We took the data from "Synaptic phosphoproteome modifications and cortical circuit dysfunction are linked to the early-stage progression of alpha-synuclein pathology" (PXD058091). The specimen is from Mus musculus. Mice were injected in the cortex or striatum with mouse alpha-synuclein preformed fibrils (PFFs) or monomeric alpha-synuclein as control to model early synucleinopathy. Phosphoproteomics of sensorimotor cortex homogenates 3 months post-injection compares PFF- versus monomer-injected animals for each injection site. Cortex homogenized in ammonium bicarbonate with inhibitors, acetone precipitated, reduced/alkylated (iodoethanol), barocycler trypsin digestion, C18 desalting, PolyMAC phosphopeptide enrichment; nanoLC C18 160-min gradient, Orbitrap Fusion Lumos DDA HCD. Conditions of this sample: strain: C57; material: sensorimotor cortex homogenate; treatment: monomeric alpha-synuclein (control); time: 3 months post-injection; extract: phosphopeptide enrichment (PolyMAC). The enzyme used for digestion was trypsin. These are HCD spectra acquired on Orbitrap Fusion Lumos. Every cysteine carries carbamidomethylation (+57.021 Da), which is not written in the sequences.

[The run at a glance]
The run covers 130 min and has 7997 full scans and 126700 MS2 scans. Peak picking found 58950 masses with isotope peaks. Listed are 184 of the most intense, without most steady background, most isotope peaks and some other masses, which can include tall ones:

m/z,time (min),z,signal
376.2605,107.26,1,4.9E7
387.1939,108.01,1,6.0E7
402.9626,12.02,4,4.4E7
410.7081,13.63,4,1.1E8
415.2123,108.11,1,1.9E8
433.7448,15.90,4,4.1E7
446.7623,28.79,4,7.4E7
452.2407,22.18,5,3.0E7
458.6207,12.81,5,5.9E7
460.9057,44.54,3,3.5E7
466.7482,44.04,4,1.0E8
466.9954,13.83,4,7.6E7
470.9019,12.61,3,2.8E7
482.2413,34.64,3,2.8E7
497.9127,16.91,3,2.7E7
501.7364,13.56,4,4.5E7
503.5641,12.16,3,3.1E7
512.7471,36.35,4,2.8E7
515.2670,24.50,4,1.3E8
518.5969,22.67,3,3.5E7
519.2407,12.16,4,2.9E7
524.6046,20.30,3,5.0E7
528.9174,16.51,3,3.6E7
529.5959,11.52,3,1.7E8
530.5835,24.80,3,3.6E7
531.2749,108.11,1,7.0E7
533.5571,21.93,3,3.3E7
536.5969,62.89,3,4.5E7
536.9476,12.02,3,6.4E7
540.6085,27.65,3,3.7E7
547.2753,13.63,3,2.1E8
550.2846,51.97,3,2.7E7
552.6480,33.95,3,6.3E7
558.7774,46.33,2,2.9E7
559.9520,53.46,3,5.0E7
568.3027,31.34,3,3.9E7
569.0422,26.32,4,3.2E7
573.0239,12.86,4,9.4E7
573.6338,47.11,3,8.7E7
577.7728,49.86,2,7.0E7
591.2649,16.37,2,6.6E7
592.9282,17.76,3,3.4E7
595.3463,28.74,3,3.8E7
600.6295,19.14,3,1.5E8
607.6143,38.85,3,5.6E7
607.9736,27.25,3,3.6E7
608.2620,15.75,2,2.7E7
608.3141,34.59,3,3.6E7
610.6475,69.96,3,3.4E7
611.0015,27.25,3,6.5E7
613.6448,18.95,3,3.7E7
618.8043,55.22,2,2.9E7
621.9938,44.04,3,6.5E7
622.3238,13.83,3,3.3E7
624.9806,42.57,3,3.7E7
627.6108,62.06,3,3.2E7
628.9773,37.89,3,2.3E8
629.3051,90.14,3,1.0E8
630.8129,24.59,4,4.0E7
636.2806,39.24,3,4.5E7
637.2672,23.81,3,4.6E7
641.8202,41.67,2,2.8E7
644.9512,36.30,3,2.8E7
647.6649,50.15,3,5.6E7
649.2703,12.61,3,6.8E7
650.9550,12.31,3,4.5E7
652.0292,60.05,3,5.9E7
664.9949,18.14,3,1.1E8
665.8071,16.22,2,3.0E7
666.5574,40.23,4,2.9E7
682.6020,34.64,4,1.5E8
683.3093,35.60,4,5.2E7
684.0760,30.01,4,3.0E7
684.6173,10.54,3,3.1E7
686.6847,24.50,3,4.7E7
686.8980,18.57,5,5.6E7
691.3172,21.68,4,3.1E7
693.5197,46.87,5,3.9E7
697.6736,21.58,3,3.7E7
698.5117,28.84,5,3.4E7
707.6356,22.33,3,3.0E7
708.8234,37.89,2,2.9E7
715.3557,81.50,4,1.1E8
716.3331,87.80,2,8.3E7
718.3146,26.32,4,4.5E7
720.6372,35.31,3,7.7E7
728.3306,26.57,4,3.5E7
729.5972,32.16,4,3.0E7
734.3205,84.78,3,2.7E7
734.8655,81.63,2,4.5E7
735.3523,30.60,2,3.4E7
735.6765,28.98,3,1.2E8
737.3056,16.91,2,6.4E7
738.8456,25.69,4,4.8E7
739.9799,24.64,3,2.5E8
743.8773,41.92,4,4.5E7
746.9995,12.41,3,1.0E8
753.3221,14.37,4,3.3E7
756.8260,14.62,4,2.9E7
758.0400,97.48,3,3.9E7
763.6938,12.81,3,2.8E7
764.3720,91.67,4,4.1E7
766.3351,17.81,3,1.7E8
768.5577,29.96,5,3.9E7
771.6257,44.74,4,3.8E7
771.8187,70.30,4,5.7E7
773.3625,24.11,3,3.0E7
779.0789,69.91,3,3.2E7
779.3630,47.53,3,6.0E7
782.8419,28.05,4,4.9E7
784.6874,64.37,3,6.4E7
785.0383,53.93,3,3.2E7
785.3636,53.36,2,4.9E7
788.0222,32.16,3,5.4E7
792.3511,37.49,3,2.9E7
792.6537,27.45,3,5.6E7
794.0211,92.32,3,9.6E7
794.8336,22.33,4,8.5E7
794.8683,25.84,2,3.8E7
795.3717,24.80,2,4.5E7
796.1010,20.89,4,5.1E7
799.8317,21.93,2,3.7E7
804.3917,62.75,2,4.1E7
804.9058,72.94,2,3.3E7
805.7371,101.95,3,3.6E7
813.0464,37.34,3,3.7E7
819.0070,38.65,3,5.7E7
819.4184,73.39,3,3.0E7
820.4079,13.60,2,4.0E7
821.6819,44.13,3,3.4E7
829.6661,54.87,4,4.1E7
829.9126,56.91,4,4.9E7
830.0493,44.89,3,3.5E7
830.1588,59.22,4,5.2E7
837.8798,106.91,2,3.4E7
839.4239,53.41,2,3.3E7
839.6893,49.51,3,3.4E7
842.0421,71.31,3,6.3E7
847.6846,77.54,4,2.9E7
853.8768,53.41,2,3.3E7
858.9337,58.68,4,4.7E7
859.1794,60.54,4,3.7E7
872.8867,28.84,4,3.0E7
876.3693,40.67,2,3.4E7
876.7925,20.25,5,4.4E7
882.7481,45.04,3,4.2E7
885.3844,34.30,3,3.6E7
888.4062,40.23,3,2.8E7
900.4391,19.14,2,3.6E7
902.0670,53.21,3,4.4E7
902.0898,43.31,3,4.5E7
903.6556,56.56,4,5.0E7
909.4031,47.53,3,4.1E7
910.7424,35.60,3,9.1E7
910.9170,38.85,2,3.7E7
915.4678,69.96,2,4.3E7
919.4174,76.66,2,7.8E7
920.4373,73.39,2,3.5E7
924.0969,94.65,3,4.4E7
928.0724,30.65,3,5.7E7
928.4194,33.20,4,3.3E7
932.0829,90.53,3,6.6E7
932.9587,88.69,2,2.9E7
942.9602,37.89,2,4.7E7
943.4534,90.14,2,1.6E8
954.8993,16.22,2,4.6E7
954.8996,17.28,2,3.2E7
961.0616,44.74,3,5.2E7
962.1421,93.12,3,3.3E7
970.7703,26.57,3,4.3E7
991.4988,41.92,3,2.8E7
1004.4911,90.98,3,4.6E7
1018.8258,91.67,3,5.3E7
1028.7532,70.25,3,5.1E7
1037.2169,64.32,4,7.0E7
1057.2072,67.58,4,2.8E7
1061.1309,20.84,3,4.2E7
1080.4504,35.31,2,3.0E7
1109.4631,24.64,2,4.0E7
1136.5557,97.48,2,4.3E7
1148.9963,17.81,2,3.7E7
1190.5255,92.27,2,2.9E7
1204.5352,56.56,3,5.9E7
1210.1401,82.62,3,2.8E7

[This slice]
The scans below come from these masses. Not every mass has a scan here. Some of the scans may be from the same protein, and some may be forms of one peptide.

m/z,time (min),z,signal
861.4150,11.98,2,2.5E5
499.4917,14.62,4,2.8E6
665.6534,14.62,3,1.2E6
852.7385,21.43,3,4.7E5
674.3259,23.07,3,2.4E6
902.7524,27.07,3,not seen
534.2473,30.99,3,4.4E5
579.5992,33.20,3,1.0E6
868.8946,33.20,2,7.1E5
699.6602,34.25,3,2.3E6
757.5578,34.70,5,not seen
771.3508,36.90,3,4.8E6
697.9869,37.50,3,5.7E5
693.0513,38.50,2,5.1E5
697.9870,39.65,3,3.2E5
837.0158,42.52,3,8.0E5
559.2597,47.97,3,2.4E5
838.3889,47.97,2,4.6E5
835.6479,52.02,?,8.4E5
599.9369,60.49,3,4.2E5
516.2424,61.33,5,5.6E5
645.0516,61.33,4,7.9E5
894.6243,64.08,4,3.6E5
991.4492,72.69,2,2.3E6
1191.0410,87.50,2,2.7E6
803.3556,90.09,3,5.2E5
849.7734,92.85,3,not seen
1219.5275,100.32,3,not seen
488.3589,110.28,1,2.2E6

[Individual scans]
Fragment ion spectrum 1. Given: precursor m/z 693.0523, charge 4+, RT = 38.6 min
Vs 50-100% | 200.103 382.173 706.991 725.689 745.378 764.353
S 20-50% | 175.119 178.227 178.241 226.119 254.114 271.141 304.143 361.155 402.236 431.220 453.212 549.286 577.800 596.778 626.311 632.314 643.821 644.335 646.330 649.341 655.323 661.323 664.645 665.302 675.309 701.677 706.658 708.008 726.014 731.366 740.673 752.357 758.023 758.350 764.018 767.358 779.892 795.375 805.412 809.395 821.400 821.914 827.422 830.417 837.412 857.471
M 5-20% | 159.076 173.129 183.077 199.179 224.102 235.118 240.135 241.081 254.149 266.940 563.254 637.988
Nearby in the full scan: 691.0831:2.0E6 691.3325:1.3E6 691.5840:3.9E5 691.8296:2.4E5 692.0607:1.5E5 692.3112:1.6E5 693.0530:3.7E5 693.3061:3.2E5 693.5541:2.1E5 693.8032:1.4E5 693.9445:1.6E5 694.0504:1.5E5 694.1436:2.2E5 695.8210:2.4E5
Matched peaks:
mz,ion
175.119,y1
827.422,y7
549.286,y10 2+
577.800,y11 2+
646.330,y12 2+
431.220,y12 3+
745.378,y14 2+
664.645,y18 3+
183.077,b2
254.114,b3
382.173,b4
453.212,b5
779.892,y15-H3PO4 2+
830.417,y16-H3PO4 2+
226.119,a3
271.141,AAQ internal
Ranked matches:
1. [Gln->pyro-Glu]-QAAQATGS[Phospho]PHTS[Phospho]PTHGGGRPMPMPVR	0.85
2. [Gln->pyro-Glu]-QAAQAT[Phospho]GSPHTS[Phospho]PTHGGGRPMPMPVR	0.10

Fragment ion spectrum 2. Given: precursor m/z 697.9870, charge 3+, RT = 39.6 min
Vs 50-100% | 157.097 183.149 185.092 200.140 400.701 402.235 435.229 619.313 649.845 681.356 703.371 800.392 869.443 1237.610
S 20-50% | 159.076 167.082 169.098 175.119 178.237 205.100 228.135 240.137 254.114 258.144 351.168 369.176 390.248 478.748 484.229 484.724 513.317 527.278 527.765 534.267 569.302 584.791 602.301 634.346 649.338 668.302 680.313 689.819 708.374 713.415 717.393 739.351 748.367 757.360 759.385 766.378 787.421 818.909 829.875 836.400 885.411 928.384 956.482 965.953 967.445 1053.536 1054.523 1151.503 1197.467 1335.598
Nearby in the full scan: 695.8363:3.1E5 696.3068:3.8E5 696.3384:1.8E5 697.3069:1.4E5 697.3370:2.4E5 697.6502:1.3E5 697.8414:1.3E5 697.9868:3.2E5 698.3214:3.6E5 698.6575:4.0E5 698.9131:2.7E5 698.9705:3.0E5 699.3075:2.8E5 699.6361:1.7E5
Matched peaks:
mz,ion
175.119,y1
390.248,y3
703.371,y6
1151.503,y10
1335.598,y12
668.302,y12 2+
757.360,b8
869.443,y8-H3PO4
435.229,y8-H3PO4 2+
956.482,y9-H3PO4
478.748,y9-H3PO4 2+
1053.536,y10-H3PO4
527.278,y10-H3PO4 2+
1237.610,y12-H3PO4
619.313,y12-H3PO4 2+
739.351,b8-H2O
836.400,b9-H2O
369.176,PSPS internal
Ranked matches:
1. MGPSSSPIPSPSPS[Phospho]PTDSKR	0.90

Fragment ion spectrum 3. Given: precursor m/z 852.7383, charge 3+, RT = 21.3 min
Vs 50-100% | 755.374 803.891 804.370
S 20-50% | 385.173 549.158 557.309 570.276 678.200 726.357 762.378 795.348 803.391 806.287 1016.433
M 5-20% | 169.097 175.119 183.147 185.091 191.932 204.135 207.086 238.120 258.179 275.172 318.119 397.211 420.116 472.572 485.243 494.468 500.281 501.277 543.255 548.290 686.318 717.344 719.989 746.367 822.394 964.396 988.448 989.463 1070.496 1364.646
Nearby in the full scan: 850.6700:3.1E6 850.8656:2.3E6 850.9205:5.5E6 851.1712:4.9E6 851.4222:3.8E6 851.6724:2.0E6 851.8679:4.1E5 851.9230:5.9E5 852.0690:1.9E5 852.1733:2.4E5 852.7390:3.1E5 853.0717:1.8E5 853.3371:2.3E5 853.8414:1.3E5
Matched peaks: none made
Ranked matches: unassigned

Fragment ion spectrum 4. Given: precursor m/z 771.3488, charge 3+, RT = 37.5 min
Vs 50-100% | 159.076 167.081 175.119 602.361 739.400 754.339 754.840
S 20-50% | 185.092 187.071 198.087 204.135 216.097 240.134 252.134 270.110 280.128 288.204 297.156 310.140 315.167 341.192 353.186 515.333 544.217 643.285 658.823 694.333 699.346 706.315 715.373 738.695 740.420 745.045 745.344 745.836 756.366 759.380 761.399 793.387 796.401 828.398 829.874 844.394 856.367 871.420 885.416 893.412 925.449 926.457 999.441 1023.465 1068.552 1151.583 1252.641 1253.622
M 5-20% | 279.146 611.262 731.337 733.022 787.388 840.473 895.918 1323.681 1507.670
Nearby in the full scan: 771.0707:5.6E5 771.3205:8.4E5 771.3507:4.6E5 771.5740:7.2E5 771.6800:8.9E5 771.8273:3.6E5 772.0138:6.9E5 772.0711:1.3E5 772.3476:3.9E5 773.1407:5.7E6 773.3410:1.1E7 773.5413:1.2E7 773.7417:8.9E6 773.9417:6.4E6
Matched peaks:
mz,ion
175.119,y1
288.204,y2
515.333,y4
602.361,y5
840.473,y7
1068.552,y9
658.823,y11 2+
694.333,y12 2+
793.387,y14 2+
999.441,y17 2+
216.097,b2
315.167,b3
1252.641,y11-CH4SO
1323.681,y12-CH4SO
198.087,b2-H2O
297.156,b3-H2O
738.695,prec-H3PO4 3+
Ranked matches:
1. QSVMNS[Phospho]PTATM[Oxidation]NNTHSNILR	0.98

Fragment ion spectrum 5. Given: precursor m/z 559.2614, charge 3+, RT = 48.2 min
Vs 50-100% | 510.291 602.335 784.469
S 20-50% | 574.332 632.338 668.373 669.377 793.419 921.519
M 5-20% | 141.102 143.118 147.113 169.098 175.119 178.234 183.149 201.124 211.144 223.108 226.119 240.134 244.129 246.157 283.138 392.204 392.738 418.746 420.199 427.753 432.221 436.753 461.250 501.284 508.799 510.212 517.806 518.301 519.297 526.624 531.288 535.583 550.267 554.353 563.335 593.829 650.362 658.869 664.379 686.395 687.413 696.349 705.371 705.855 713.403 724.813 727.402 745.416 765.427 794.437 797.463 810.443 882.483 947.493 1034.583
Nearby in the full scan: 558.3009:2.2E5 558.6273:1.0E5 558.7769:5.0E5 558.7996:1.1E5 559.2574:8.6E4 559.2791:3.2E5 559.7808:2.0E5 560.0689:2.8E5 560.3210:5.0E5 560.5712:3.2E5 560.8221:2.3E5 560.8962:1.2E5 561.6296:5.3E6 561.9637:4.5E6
Matched peaks:
mz,ion
175.119,y1
246.157,y2
432.221,y4
531.288,y5
632.338,y6
745.416,y7
882.483,y8
535.583,y14 3+
169.098,b2
727.402,y7-H2O
141.102,a2
Ranked matches:
1. APTS[Phospho]DEIHITVGEAR	0.55
2. APT[Phospho]SDEIHITVGEAR	0.35

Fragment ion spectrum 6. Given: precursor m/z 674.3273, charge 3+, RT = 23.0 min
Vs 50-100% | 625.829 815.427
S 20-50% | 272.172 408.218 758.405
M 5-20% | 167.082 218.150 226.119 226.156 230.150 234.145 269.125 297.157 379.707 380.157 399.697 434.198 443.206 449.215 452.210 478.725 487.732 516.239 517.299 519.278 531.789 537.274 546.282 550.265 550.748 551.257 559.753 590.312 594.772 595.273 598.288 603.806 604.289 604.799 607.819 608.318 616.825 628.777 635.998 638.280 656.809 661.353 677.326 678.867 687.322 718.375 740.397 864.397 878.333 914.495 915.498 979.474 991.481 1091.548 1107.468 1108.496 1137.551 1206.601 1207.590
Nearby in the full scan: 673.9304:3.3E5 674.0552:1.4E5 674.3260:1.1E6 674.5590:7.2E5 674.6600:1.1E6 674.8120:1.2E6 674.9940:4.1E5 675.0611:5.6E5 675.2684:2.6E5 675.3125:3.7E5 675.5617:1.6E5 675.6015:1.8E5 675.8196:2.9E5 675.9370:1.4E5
Matched peaks:
mz,ion
537.274,y4
551.257,y10 2+
594.772,y11 2+
815.427,b8-H2O
Ranked matches:
1. GTDFSVLLSSAGDSFSQFR	0.50

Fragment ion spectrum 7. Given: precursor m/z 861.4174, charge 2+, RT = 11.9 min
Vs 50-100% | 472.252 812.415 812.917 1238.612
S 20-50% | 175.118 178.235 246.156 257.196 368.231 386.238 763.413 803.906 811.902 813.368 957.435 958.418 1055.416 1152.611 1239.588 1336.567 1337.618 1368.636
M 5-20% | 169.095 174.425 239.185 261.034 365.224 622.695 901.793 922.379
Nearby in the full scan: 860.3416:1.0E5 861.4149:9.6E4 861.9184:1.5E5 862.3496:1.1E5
Matched peaks:
mz,ion
175.118,y1
246.156,y2
472.252,y4
1055.416,y9
257.196,b2
386.238,b3
957.435,y9-H3PO4
1238.612,y12-H3PO4
239.185,b2-H2O
368.231,b3-H2O
1152.611,b11-H3PO4
812.415,prec-H3PO4 2+
169.095,PA internal
812.917,prec-H3PO4 2+ iso1
Ranked matches:
1. KKEPAISSQNS[Phospho]PEAR	0.80
2. KKEPAISS[Phospho]QNSPEAR	0.05

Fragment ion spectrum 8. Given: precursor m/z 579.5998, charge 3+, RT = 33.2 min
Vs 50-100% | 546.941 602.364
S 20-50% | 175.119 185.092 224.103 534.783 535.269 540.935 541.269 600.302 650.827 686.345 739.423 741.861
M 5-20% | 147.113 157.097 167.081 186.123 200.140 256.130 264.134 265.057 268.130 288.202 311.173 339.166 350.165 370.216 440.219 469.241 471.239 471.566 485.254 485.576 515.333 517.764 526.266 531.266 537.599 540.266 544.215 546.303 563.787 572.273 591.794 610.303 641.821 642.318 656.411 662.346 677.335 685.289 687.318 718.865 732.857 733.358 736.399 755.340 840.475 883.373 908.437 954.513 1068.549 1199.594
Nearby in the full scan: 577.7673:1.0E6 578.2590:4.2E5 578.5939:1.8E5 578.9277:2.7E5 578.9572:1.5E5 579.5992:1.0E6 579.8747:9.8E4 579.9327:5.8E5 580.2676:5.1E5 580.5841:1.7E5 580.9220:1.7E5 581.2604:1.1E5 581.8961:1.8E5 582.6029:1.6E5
Relative to scan 4, this peptide measures about 575.25 Da lighter. Recurring here: that scan's y1, y2, y4, y5, y7 and y9.
Matched peaks:
mz,ion
175.119,y1
288.202,y2
515.333,y4
602.364,y5
739.423,y6
370.216,y6 2+
840.475,y7
954.513,y8
1068.549,y9
534.783,y9 2+
1199.594,y10
600.302,y10 2+
650.827,y11 2+
686.345,y12 2+
265.057,b2
469.241,y8-NH3 2+
526.266,y9-NH3 2+
591.794,y10-NH3 2+
641.821,y11-H2O 2+
642.318,y11-NH3 2+
677.335,y12-H2O 2+
167.081,b2-H3PO4
268.130,b3-H3PO4
339.166,b4-H3PO4
440.219,b5-H3PO4
685.289,b7-H3PO4
732.857,b14-H3PO4 2+
546.941,prec-H3PO4 3+
733.358,b14-H3PO4 2+ iso1
Ranked matches:
1. S[Phospho]PTATMNNTHSNILR	0.95

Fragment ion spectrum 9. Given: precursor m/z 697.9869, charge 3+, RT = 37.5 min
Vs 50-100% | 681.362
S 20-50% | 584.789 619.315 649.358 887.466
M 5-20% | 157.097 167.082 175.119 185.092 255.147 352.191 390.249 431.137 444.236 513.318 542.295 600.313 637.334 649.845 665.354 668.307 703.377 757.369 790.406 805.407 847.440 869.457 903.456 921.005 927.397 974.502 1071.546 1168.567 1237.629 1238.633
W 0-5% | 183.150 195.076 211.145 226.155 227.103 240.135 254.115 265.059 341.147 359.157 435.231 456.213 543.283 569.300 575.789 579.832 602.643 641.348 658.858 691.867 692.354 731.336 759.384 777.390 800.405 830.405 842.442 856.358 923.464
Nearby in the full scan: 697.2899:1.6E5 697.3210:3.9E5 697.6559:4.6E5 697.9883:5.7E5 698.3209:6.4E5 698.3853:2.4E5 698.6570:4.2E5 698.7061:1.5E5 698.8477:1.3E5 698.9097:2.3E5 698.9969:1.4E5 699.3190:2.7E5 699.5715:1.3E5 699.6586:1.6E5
Same precursor as scan 2, but 2 min earlier. A modification may sit on another residue here, which would move the fragments between the two sites. The peaks in common include scan 2's b8, y1, y3, y6 and y12 2+.
Matched peaks:
mz,ion
175.119,y1
390.249,y3
703.377,y6
352.191,y6 2+
790.406,y7
887.466,y8
444.236,y8 2+
974.502,y9
1071.546,y10
668.307,y12 2+
757.369,b8
869.457,y8-H2O
435.231,y8-H2O 2+
1237.629,y12-H3PO4
619.315,y12-H3PO4 2+
903.456,y18-H3PO4 2+
359.157,PSSS internal
456.213,PSSSP internal
569.300,PSSSPI internal
1238.633,y12-H3PO4 iso1
Ranked matches:
1. MGPSSSPIPS[Phospho]PSPSPTDSKR	0.90

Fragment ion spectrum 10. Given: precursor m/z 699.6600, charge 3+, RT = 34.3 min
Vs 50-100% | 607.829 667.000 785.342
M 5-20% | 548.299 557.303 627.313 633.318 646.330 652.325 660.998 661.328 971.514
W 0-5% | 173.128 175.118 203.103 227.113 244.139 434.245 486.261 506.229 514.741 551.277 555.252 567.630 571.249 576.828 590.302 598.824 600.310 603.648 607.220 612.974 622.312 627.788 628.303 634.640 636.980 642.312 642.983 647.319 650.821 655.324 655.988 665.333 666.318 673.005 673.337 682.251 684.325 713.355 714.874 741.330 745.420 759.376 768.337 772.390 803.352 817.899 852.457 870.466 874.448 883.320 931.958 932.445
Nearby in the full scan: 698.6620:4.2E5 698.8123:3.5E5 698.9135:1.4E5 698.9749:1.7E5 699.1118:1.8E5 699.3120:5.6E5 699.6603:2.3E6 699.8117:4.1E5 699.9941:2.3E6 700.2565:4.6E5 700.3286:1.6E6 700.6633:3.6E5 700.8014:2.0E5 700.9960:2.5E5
Matched peaks:
mz,ion
745.420,y6
971.514,y8
486.261,y8 2+
607.829,y10 2+
714.874,y12 2+
772.390,y13 2+
883.320,b7
598.824,y10-H2O 2+
571.249,b5-H3PO4
785.342,b7-H3PO4
514.741,b9-H3PO4 2+
627.788,b11-H3PO4 2+
684.325,b12-H3PO4 2+
667.000,prec-H3PO4 3+
244.139,SR internal
Ranked matches:
1. T[Phospho]ESRDVDSRPEIQRLDT	0.60
2. TES[Phospho]RDVDSRPEIQRLDT	0.40

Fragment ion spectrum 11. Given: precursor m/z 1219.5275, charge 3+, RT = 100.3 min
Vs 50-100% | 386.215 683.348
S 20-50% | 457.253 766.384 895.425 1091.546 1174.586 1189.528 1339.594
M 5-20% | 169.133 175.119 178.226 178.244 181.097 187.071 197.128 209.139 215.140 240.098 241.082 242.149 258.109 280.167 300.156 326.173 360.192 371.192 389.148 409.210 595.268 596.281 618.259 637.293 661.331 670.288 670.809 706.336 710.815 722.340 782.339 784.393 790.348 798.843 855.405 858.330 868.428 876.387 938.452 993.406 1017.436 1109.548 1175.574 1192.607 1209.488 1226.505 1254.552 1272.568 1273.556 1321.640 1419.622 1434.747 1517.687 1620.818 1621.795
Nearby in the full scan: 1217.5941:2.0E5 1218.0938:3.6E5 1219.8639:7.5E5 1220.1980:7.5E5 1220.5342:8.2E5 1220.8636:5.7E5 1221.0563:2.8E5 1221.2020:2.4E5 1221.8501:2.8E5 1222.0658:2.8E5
Matched peaks:
mz,ion
175.119,y1
386.215,y3
457.253,y4
683.348,y6
993.406,y8
1189.528,y10
595.268,y10 2+
215.140,b2
722.340,b6
1226.505,b10
1339.594,b11
766.384,y7-H3PO4
895.425,y8-H3PO4
1091.546,y10-H3PO4
1272.568,y11-H3PO4
1419.622,y12-H3PO4
197.128,b2-H2O
360.192,b3-H2O
187.071,GE internal
240.098,QE-H2O internal
242.149,LQ internal
258.109,QE internal
300.156,LGE internal
326.173,PVE internal
371.192,LQE internal
389.148,QEM internal
Ranked matches:
1. LTYSQETCENLQEMLGELFT[Phospho]PVET[Phospho]PEAPNR	0.90

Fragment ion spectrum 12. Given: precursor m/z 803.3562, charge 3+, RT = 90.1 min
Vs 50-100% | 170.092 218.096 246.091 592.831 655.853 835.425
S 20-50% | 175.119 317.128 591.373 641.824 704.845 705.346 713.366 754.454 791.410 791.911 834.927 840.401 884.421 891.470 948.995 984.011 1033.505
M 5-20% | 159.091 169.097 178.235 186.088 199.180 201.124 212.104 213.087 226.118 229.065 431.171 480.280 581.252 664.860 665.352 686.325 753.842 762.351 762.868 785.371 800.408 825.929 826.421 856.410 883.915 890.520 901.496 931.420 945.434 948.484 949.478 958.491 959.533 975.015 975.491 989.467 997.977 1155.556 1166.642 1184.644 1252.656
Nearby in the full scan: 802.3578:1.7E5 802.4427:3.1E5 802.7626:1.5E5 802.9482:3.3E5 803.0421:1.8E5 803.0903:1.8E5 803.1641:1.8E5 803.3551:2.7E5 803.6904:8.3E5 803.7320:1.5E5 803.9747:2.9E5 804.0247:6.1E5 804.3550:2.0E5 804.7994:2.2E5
Matched peaks:
mz,ion
175.119,y1
591.373,y4
890.520,y7
641.824,y10 2+
246.091,b2
317.128,b3
431.171,b4
959.533,y8-H3PO4
1184.644,y10-H3PO4
592.831,y10-H3PO4 2+
704.845,y12-H3PO4 2+
762.351,y13-H3PO4 2+
840.401,y15-H3PO4 2+
883.915,y16-H3PO4 2+
229.065,b2-NH3
218.096,a2
705.346,y12-H3PO4 2+ iso1
884.421,y16-H3PO4 2+ iso1
Ranked matches:
1. NMANLSGVN[Deamidated]GS[Phospho]PQS[Phospho]ALDFIRR	0.90

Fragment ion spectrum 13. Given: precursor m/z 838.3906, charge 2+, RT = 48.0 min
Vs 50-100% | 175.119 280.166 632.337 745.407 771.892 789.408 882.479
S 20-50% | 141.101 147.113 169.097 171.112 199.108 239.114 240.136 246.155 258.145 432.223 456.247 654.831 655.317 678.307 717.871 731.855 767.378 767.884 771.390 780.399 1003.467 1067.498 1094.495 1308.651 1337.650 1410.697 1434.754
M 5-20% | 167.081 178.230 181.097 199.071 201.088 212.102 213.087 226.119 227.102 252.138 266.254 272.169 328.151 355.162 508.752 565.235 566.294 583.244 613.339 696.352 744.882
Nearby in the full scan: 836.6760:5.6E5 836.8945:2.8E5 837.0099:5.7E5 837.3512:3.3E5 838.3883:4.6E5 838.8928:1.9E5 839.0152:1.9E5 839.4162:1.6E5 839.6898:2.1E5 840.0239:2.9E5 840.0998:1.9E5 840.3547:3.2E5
Matched peaks:
mz,ion
175.119,y1
246.155,y2
432.223,y4
632.337,y6
882.479,y8
169.097,b2
1308.651,y12-H3PO4
654.831,y12-H3PO4 2+
141.101,a2
240.136,TVG-H2O internal
258.145,TVG internal
Ranked matches:
1. APTS[Phospho]DEIHITVGEAR	0.98

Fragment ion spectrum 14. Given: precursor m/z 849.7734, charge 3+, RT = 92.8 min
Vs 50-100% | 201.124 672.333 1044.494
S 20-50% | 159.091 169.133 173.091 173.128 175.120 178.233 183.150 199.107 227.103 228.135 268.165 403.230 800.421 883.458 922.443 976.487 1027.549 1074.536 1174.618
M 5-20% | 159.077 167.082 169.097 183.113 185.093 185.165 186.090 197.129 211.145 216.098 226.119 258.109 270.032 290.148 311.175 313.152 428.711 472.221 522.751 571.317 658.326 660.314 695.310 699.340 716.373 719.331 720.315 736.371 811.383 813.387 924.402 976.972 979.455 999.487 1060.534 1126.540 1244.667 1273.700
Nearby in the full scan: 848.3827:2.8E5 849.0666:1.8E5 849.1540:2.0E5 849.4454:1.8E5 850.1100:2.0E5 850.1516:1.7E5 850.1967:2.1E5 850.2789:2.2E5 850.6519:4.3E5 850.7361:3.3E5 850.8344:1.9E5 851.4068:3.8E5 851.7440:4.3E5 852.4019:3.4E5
Matched peaks:
mz,ion
175.120,y1
403.230,y3
672.333,y6
800.421,y7
1027.549,y9
1174.618,y10
1273.700,y11
883.458,y15 2+
976.487,y16 2+
1074.536,y18 2+
173.091,b2
268.165,b3-H2O
159.091,W immonium
Ranked matches:
1. ATLNPVWN[Deamidated]ETFVFNLKPGDVER	0.90

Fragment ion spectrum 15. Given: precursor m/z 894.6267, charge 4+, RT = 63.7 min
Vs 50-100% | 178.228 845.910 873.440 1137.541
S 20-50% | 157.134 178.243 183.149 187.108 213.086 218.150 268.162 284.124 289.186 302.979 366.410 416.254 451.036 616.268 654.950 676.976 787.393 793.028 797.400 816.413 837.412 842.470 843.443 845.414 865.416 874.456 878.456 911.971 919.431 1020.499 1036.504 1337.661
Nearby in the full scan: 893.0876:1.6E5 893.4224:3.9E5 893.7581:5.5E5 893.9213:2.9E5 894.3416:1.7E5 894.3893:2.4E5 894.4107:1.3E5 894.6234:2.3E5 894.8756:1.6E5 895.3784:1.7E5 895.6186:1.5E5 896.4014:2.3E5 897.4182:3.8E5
Matched peaks:
mz,ion
218.150,y2
289.186,y3
816.413,y8
873.440,y9
1036.504,y10
1137.541,y11
1337.661,y13
919.431,y17-H2O 2+
Ranked matches:
1. YS[Phospho]GHDDLIRSDVS[Phospho]DIS[Phospho]THTVTYGNIEGNAAK	0.10
2. YS[Phospho]GHDDLIRS[Phospho]DVSDIS[Phospho]THTVTYGNIEGNAAK	0.10
3. YS[Phospho]GHDDLIRS[Phospho]DVS[Phospho]DISTHTVTYGNIEGNAAK	0.10
4. YSGHDDLIRS[Phospho]DVS[Phospho]DIS[Phospho]THTVTYGNIEGNAAK	0.10

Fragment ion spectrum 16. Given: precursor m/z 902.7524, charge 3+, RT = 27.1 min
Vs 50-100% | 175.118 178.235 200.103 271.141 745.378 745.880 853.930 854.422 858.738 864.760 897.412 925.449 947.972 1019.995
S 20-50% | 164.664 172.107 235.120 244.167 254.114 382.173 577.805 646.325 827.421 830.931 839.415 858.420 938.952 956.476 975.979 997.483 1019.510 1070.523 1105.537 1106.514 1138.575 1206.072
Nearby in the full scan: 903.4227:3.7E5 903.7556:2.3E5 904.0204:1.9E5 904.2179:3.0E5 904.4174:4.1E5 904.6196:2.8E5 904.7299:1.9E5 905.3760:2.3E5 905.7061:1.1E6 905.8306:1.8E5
Relative to scan 1, the neutral mass is about 62.94 Da lighter. Recurring here: scan 1's y1, y7, y11 2+, y12 2+ and y14 2+.
Matched peaks:
mz,ion
175.118,y1
827.421,y7
577.805,y11 2+
646.325,y12 2+
745.378,y14 2+
839.415,y16 2+
956.476,y18 2+
200.103,b2
271.141,b3
947.972,y18-NH3 2+
1019.510,y20-H3PO4 2+
1105.537,y22-H3PO4 2+
254.114,b3-NH3
382.173,b4-NH3
172.107,a2
235.120,PH internal
745.880,y14 2+ iso1
Ranked matches:
1. QAAQATGS[Phospho]PHTSPTHGGGRPMPMPVR	0.85

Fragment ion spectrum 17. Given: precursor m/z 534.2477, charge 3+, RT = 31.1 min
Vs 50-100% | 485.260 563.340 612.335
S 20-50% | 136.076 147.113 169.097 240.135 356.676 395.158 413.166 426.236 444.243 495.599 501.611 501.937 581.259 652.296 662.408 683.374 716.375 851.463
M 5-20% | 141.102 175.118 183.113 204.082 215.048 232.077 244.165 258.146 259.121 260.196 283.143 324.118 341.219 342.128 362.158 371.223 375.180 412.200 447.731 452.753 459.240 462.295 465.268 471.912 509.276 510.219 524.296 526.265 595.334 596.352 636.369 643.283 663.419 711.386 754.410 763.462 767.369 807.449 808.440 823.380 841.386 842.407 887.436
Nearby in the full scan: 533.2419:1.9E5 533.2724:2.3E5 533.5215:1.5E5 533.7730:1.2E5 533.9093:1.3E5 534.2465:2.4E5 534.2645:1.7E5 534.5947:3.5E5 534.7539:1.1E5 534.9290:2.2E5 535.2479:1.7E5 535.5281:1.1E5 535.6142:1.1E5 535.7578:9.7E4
Matched peaks:
mz,ion
147.113,y1
444.243,y4
258.146,y5 2+
612.335,y6
683.374,y7
754.410,y8
851.463,y9
426.236,y9 2+
452.753,y10-H2O 2+
342.128,b3-H3PO4
413.166,b4-H3PO4
510.219,b5-H3PO4
581.259,b6-H3PO4
652.296,b7-H3PO4
240.135,APA internal
Ranked matches:
1. [Acetyl]-SET[Phospho]APAAPAAPAPAEK	0.50
2. [Acetyl]-S[Phospho]ETAPAAPAAPAPAEK	0.45

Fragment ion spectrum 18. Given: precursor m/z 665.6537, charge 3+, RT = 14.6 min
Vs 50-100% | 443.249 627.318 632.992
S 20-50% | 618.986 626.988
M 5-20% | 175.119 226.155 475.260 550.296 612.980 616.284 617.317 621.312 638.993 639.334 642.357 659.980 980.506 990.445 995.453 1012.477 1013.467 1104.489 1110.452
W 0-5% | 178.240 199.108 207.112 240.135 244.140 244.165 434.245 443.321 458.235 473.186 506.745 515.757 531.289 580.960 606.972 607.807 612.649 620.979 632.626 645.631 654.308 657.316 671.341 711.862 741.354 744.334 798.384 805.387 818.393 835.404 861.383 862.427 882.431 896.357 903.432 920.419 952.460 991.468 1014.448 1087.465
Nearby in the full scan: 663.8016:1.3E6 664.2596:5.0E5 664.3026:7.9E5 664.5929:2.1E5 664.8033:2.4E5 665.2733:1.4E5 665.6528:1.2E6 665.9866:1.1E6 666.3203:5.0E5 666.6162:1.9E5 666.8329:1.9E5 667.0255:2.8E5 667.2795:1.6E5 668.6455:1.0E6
Matched peaks:
mz,ion
175.119,y1
642.357,y5
443.249,y7 2+
550.296,y9 2+
607.807,y10 2+
458.235,b4
896.357,b7
1110.452,b9
434.245,y7-H2O 2+
798.384,b7-H3PO4
1012.477,b9-H3PO4
506.745,b9-H3PO4 2+
741.354,b13-H3PO4 2+
632.992,prec-H3PO4 3+
659.980,prec-NH3 3+
244.140,SR internal
Ranked matches:
1. ARTES[Phospho]RDVDSRPEIQR	0.90
2. ART[Phospho]ESRDVDSRPEIQR	0.10

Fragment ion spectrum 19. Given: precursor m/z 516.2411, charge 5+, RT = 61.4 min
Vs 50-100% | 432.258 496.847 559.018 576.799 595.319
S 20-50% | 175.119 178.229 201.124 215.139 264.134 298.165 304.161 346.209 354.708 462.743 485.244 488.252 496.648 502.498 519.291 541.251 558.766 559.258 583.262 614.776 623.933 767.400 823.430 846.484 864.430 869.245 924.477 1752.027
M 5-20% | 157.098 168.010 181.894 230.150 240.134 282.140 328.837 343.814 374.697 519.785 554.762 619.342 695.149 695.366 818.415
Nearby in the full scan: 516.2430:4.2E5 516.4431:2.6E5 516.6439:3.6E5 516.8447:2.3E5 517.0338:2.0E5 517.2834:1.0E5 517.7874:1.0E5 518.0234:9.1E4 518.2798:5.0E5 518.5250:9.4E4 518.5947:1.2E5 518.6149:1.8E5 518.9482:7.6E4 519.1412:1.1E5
Matched peaks:
mz,ion
175.119,y1
304.161,y2
432.258,y3
595.319,y4
298.165,y4 2+
354.708,y5 2+
823.430,y6
924.477,y7
462.743,y7 2+
519.291,y8 2+
576.799,y9 2+
230.150,b2
623.933,b15 3+
614.776,b10-H3PO4 2+
496.648,prec-H3PO4 5+
215.139,LT internal
496.847,prec-H3PO4 5+ iso1
Ranked matches:
1. TKENS[Phospho]PHWEHVDLTDIYKER	0.95
2. T[Phospho]KENSPHWEHVDLTDIYKER	0.05

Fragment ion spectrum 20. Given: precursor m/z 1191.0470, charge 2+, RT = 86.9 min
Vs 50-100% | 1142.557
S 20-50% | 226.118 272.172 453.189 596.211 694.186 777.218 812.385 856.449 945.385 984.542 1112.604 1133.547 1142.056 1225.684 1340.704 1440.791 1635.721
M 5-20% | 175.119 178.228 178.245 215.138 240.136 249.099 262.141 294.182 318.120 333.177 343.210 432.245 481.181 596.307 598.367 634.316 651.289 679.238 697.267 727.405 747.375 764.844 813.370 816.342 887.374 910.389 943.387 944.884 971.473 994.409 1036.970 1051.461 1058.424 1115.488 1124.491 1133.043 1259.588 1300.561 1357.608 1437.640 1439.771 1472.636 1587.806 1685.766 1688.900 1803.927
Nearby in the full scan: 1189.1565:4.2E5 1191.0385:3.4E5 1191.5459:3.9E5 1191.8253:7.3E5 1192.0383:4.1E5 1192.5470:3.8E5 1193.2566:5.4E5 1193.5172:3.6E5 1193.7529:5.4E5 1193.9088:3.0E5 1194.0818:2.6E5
Matched peaks:
mz,ion
175.119,y1
272.172,y2
343.210,y3
598.367,y6
727.405,y7
856.449,y8
984.542,y9
1112.604,y10
1225.684,y11
1340.704,y12
1439.771,y13
249.099,b2
694.186,b5
318.120,b3-H3PO4
481.181,b4-H3PO4
596.211,b5-H3PO4
697.267,b6-H3PO4
777.218,b6-H2O
943.387,b8-H3PO4
1058.424,b9-H3PO4
1685.766,b14-H3PO4
1142.056,prec-H3PO4 2+
1142.557,prec-H3PO4 2+ iso1
Ranked matches:
1. [Gln->pyro-Glu]-QHS[Phospho]YDTFVDLQKEEAALAPR	0.99

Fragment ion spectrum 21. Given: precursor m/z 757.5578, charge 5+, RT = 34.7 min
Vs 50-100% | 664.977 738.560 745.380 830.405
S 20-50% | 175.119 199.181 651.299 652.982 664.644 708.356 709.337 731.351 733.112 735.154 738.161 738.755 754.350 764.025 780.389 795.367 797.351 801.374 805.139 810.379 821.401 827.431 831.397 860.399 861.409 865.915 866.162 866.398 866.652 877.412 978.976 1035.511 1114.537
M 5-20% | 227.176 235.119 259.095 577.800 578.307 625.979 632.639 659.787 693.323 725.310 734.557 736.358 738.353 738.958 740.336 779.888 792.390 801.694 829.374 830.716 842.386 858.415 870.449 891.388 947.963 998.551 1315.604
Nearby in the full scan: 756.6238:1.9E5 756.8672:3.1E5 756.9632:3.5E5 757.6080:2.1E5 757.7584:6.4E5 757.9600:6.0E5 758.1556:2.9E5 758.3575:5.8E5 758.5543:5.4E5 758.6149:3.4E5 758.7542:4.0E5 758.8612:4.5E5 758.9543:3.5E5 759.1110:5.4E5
Relative to scan 16, the neutral mass is about 1077.52 Da heavier. Recurring here: scan 16's y1, y7, y11 2+ and y14 2+.
Matched peaks:
mz,ion
175.119,y1
827.431,y7
577.800,y11 2+
745.380,y14 2+
664.644,y18 3+
227.176,b2
870.449,b7
998.551,b8
1315.604,b23 2+
779.888,y15-H3PO4 2+
830.405,y16-H3PO4 2+
199.181,a2
664.977,y18 3+ iso1
Ranked matches:
1. LLKEEEQKQAAQATGS[Phospho]PHTS[Phospho]PTHGGGRPMPMPVR	0.65
2. LLKEEEQKQAAQAT[Phospho]GSPHTS[Phospho]PTHGGGRPMPMPVR	0.10

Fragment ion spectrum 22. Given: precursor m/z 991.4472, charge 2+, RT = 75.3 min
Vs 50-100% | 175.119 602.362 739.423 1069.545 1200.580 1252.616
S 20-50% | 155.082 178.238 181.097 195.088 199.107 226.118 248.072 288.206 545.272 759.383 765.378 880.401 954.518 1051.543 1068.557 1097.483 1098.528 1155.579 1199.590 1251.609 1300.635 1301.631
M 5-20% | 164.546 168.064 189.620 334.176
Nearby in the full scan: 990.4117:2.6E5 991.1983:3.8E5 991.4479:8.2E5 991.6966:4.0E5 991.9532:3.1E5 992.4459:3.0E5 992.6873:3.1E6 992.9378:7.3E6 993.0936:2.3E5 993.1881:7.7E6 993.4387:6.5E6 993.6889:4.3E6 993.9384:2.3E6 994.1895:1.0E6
Against scan 8, the neutral mass is about 245.10 Da heavier. Recurring here: scan 8's y1, y2, y5, y6, y8, y9 and y10.
Matched peaks:
mz,ion
175.119,y1
288.206,y2
602.362,y5
739.423,y6
954.518,y8
1068.557,y9
1199.590,y10
1300.635,y11
1051.543,y9-NH3
1301.631,y11 iso1
Ranked matches:
1. MNS[Phospho]PTATMNNTHSNILR	0.70
2. MNSPT[Phospho]ATMNNTHSNILR	0.15

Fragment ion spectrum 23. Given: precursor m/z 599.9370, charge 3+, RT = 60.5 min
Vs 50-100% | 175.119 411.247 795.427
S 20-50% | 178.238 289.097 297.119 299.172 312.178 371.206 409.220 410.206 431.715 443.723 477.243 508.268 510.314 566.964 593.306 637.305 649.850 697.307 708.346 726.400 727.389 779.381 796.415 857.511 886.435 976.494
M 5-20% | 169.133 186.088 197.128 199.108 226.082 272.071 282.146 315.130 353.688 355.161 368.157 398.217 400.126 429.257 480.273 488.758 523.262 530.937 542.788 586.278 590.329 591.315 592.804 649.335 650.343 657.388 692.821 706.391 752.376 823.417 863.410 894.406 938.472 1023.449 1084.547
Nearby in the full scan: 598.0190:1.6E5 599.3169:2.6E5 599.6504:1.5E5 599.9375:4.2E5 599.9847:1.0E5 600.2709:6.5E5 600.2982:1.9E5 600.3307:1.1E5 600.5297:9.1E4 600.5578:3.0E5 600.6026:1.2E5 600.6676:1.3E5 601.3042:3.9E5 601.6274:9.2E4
Matched peaks:
mz,ion
175.119,y1
312.178,y2
411.247,y3
510.314,y4
657.388,y5
186.088,b2
299.172,b3
726.400,y6-H3PO4
886.435,y7-H3PO4
443.723,y7-H3PO4 2+
637.305,y10-H3PO4 2+
282.146,b3-NH3
409.220,b4-H2O
410.206,b4-NH3
697.307,b6-H2O
Ranked matches:
1. QGLQCQVCS[Phospho]FVVHR	0.99

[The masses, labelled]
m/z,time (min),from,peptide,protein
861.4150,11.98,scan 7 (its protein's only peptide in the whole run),KKEPAISSQNS[Phospho]PEAR (site uncertain),Tcea1 (rests on one peptide)
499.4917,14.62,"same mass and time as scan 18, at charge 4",ARTES[Phospho]RDVDSRPEIQR (site uncertain),Cmtm4
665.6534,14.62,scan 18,ARTES[Phospho]RDVDSRPEIQR (site uncertain),Cmtm4
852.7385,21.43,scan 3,unknown,-
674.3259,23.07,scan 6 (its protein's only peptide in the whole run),GTDFSVLLSSAGDSFSQFR (only a guess),"Aven, if the peptide is right (rests on one peptide)"
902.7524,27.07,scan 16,QAAQATGS[Phospho]PHTSPTHGGGRPMPMPVR,Dtnb
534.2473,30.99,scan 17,[Acetyl]-SET[Phospho]APAAPAAPAPAEK (site uncertain),H1-4
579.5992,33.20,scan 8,S[Phospho]PTATMNNTHSNILR,Grin2b
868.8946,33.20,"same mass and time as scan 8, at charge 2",S[Phospho]PTATMNNTHSNILR,Grin2b
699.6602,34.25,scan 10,T[Phospho]ESRDVDSRPEIQRLDT (site uncertain),Cmtm4
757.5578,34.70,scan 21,LLKEEEQKQAAQATGS[Phospho]PHTS[Phospho]PTHGGGRPMPMPVR (uncertain),"Dtnb, if the peptide is right"
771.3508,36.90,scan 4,QSVMNS[Phospho]PTATM[Oxidation]NNTHSNILR,Grin2b
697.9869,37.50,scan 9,MGPSSSPIPS[Phospho]PSPSPTDSKR,Prkcg
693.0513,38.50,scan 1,[Gln->pyro-Glu]-QAAQATGS[Phospho]PHTS[Phospho]PTHGGGRPMPMPVR (site uncertain),Dtnb
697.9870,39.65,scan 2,MGPSSSPIPSPSPS[Phospho]PTDSKR,Prkcg
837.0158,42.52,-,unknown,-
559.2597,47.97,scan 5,APTS[Phospho]DEIHITVGEAR (site uncertain),Prkcg
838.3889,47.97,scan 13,APTS[Phospho]DEIHITVGEAR,Prkcg
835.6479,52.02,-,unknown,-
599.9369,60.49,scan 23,QGLQCQVCS[Phospho]FVVHR,Prkcg
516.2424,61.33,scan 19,TKENS[Phospho]PHWEHVDLTDIYKER (site uncertain),Grin2b
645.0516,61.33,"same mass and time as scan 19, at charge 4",TKENS[Phospho]PHWEHVDLTDIYKER (site uncertain),Grin2b
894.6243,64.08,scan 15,YS[Phospho]GHDDLIRSDVS[Phospho]DIS[Phospho]THTVTYGNIEGNAAK (only a guess),"Grin2b, if the peptide is right"
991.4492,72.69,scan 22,MNS[Phospho]PTATMNNTHSNILR (site uncertain),Grin2b
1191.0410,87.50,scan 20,[Gln->pyro-Glu]-QHS[Phospho]YDTFVDLQKEEAALAPR,Grin2b
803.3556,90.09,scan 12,NMANLSGVN[Deamidated]GS[Phospho]PQS[Phospho]ALDFIRR,Grin2b
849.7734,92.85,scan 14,ATLNPVWN[Deamidated]ETFVFNLKPGDVER,Prkcg
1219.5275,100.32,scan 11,LTYSQETCENLQEMLGELFT[Phospho]PVET[Phospho]PEAPNR,Stxbp5
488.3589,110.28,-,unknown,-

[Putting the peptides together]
- Scans 2, 5, 9, 13, 14 and 23: 4 peptides of Protein kinase C gamma type (Prkcg, P63318). These scans cover residues 62-75, 167-181, 217-238 and 317-336 of its 697 residues.
- Scans 4, 8, 12, 19, 20 and 22: 6 peptides of Glutamate receptor ionotropic, NMDA 2B (Grin2b, Q01097). These scans cover residues 881-900, 907-927, 1139-1158 and 1301-1320 of its 1482 residues. Scan 15 may belong here too.
- Scans 10 and 18: 2 peptides of CKLF-like MARVEL transmembrane domain-containing protein 4 (Cmtm4, Q8CJ61). These scans cover residues 190-208 of its 208 residues.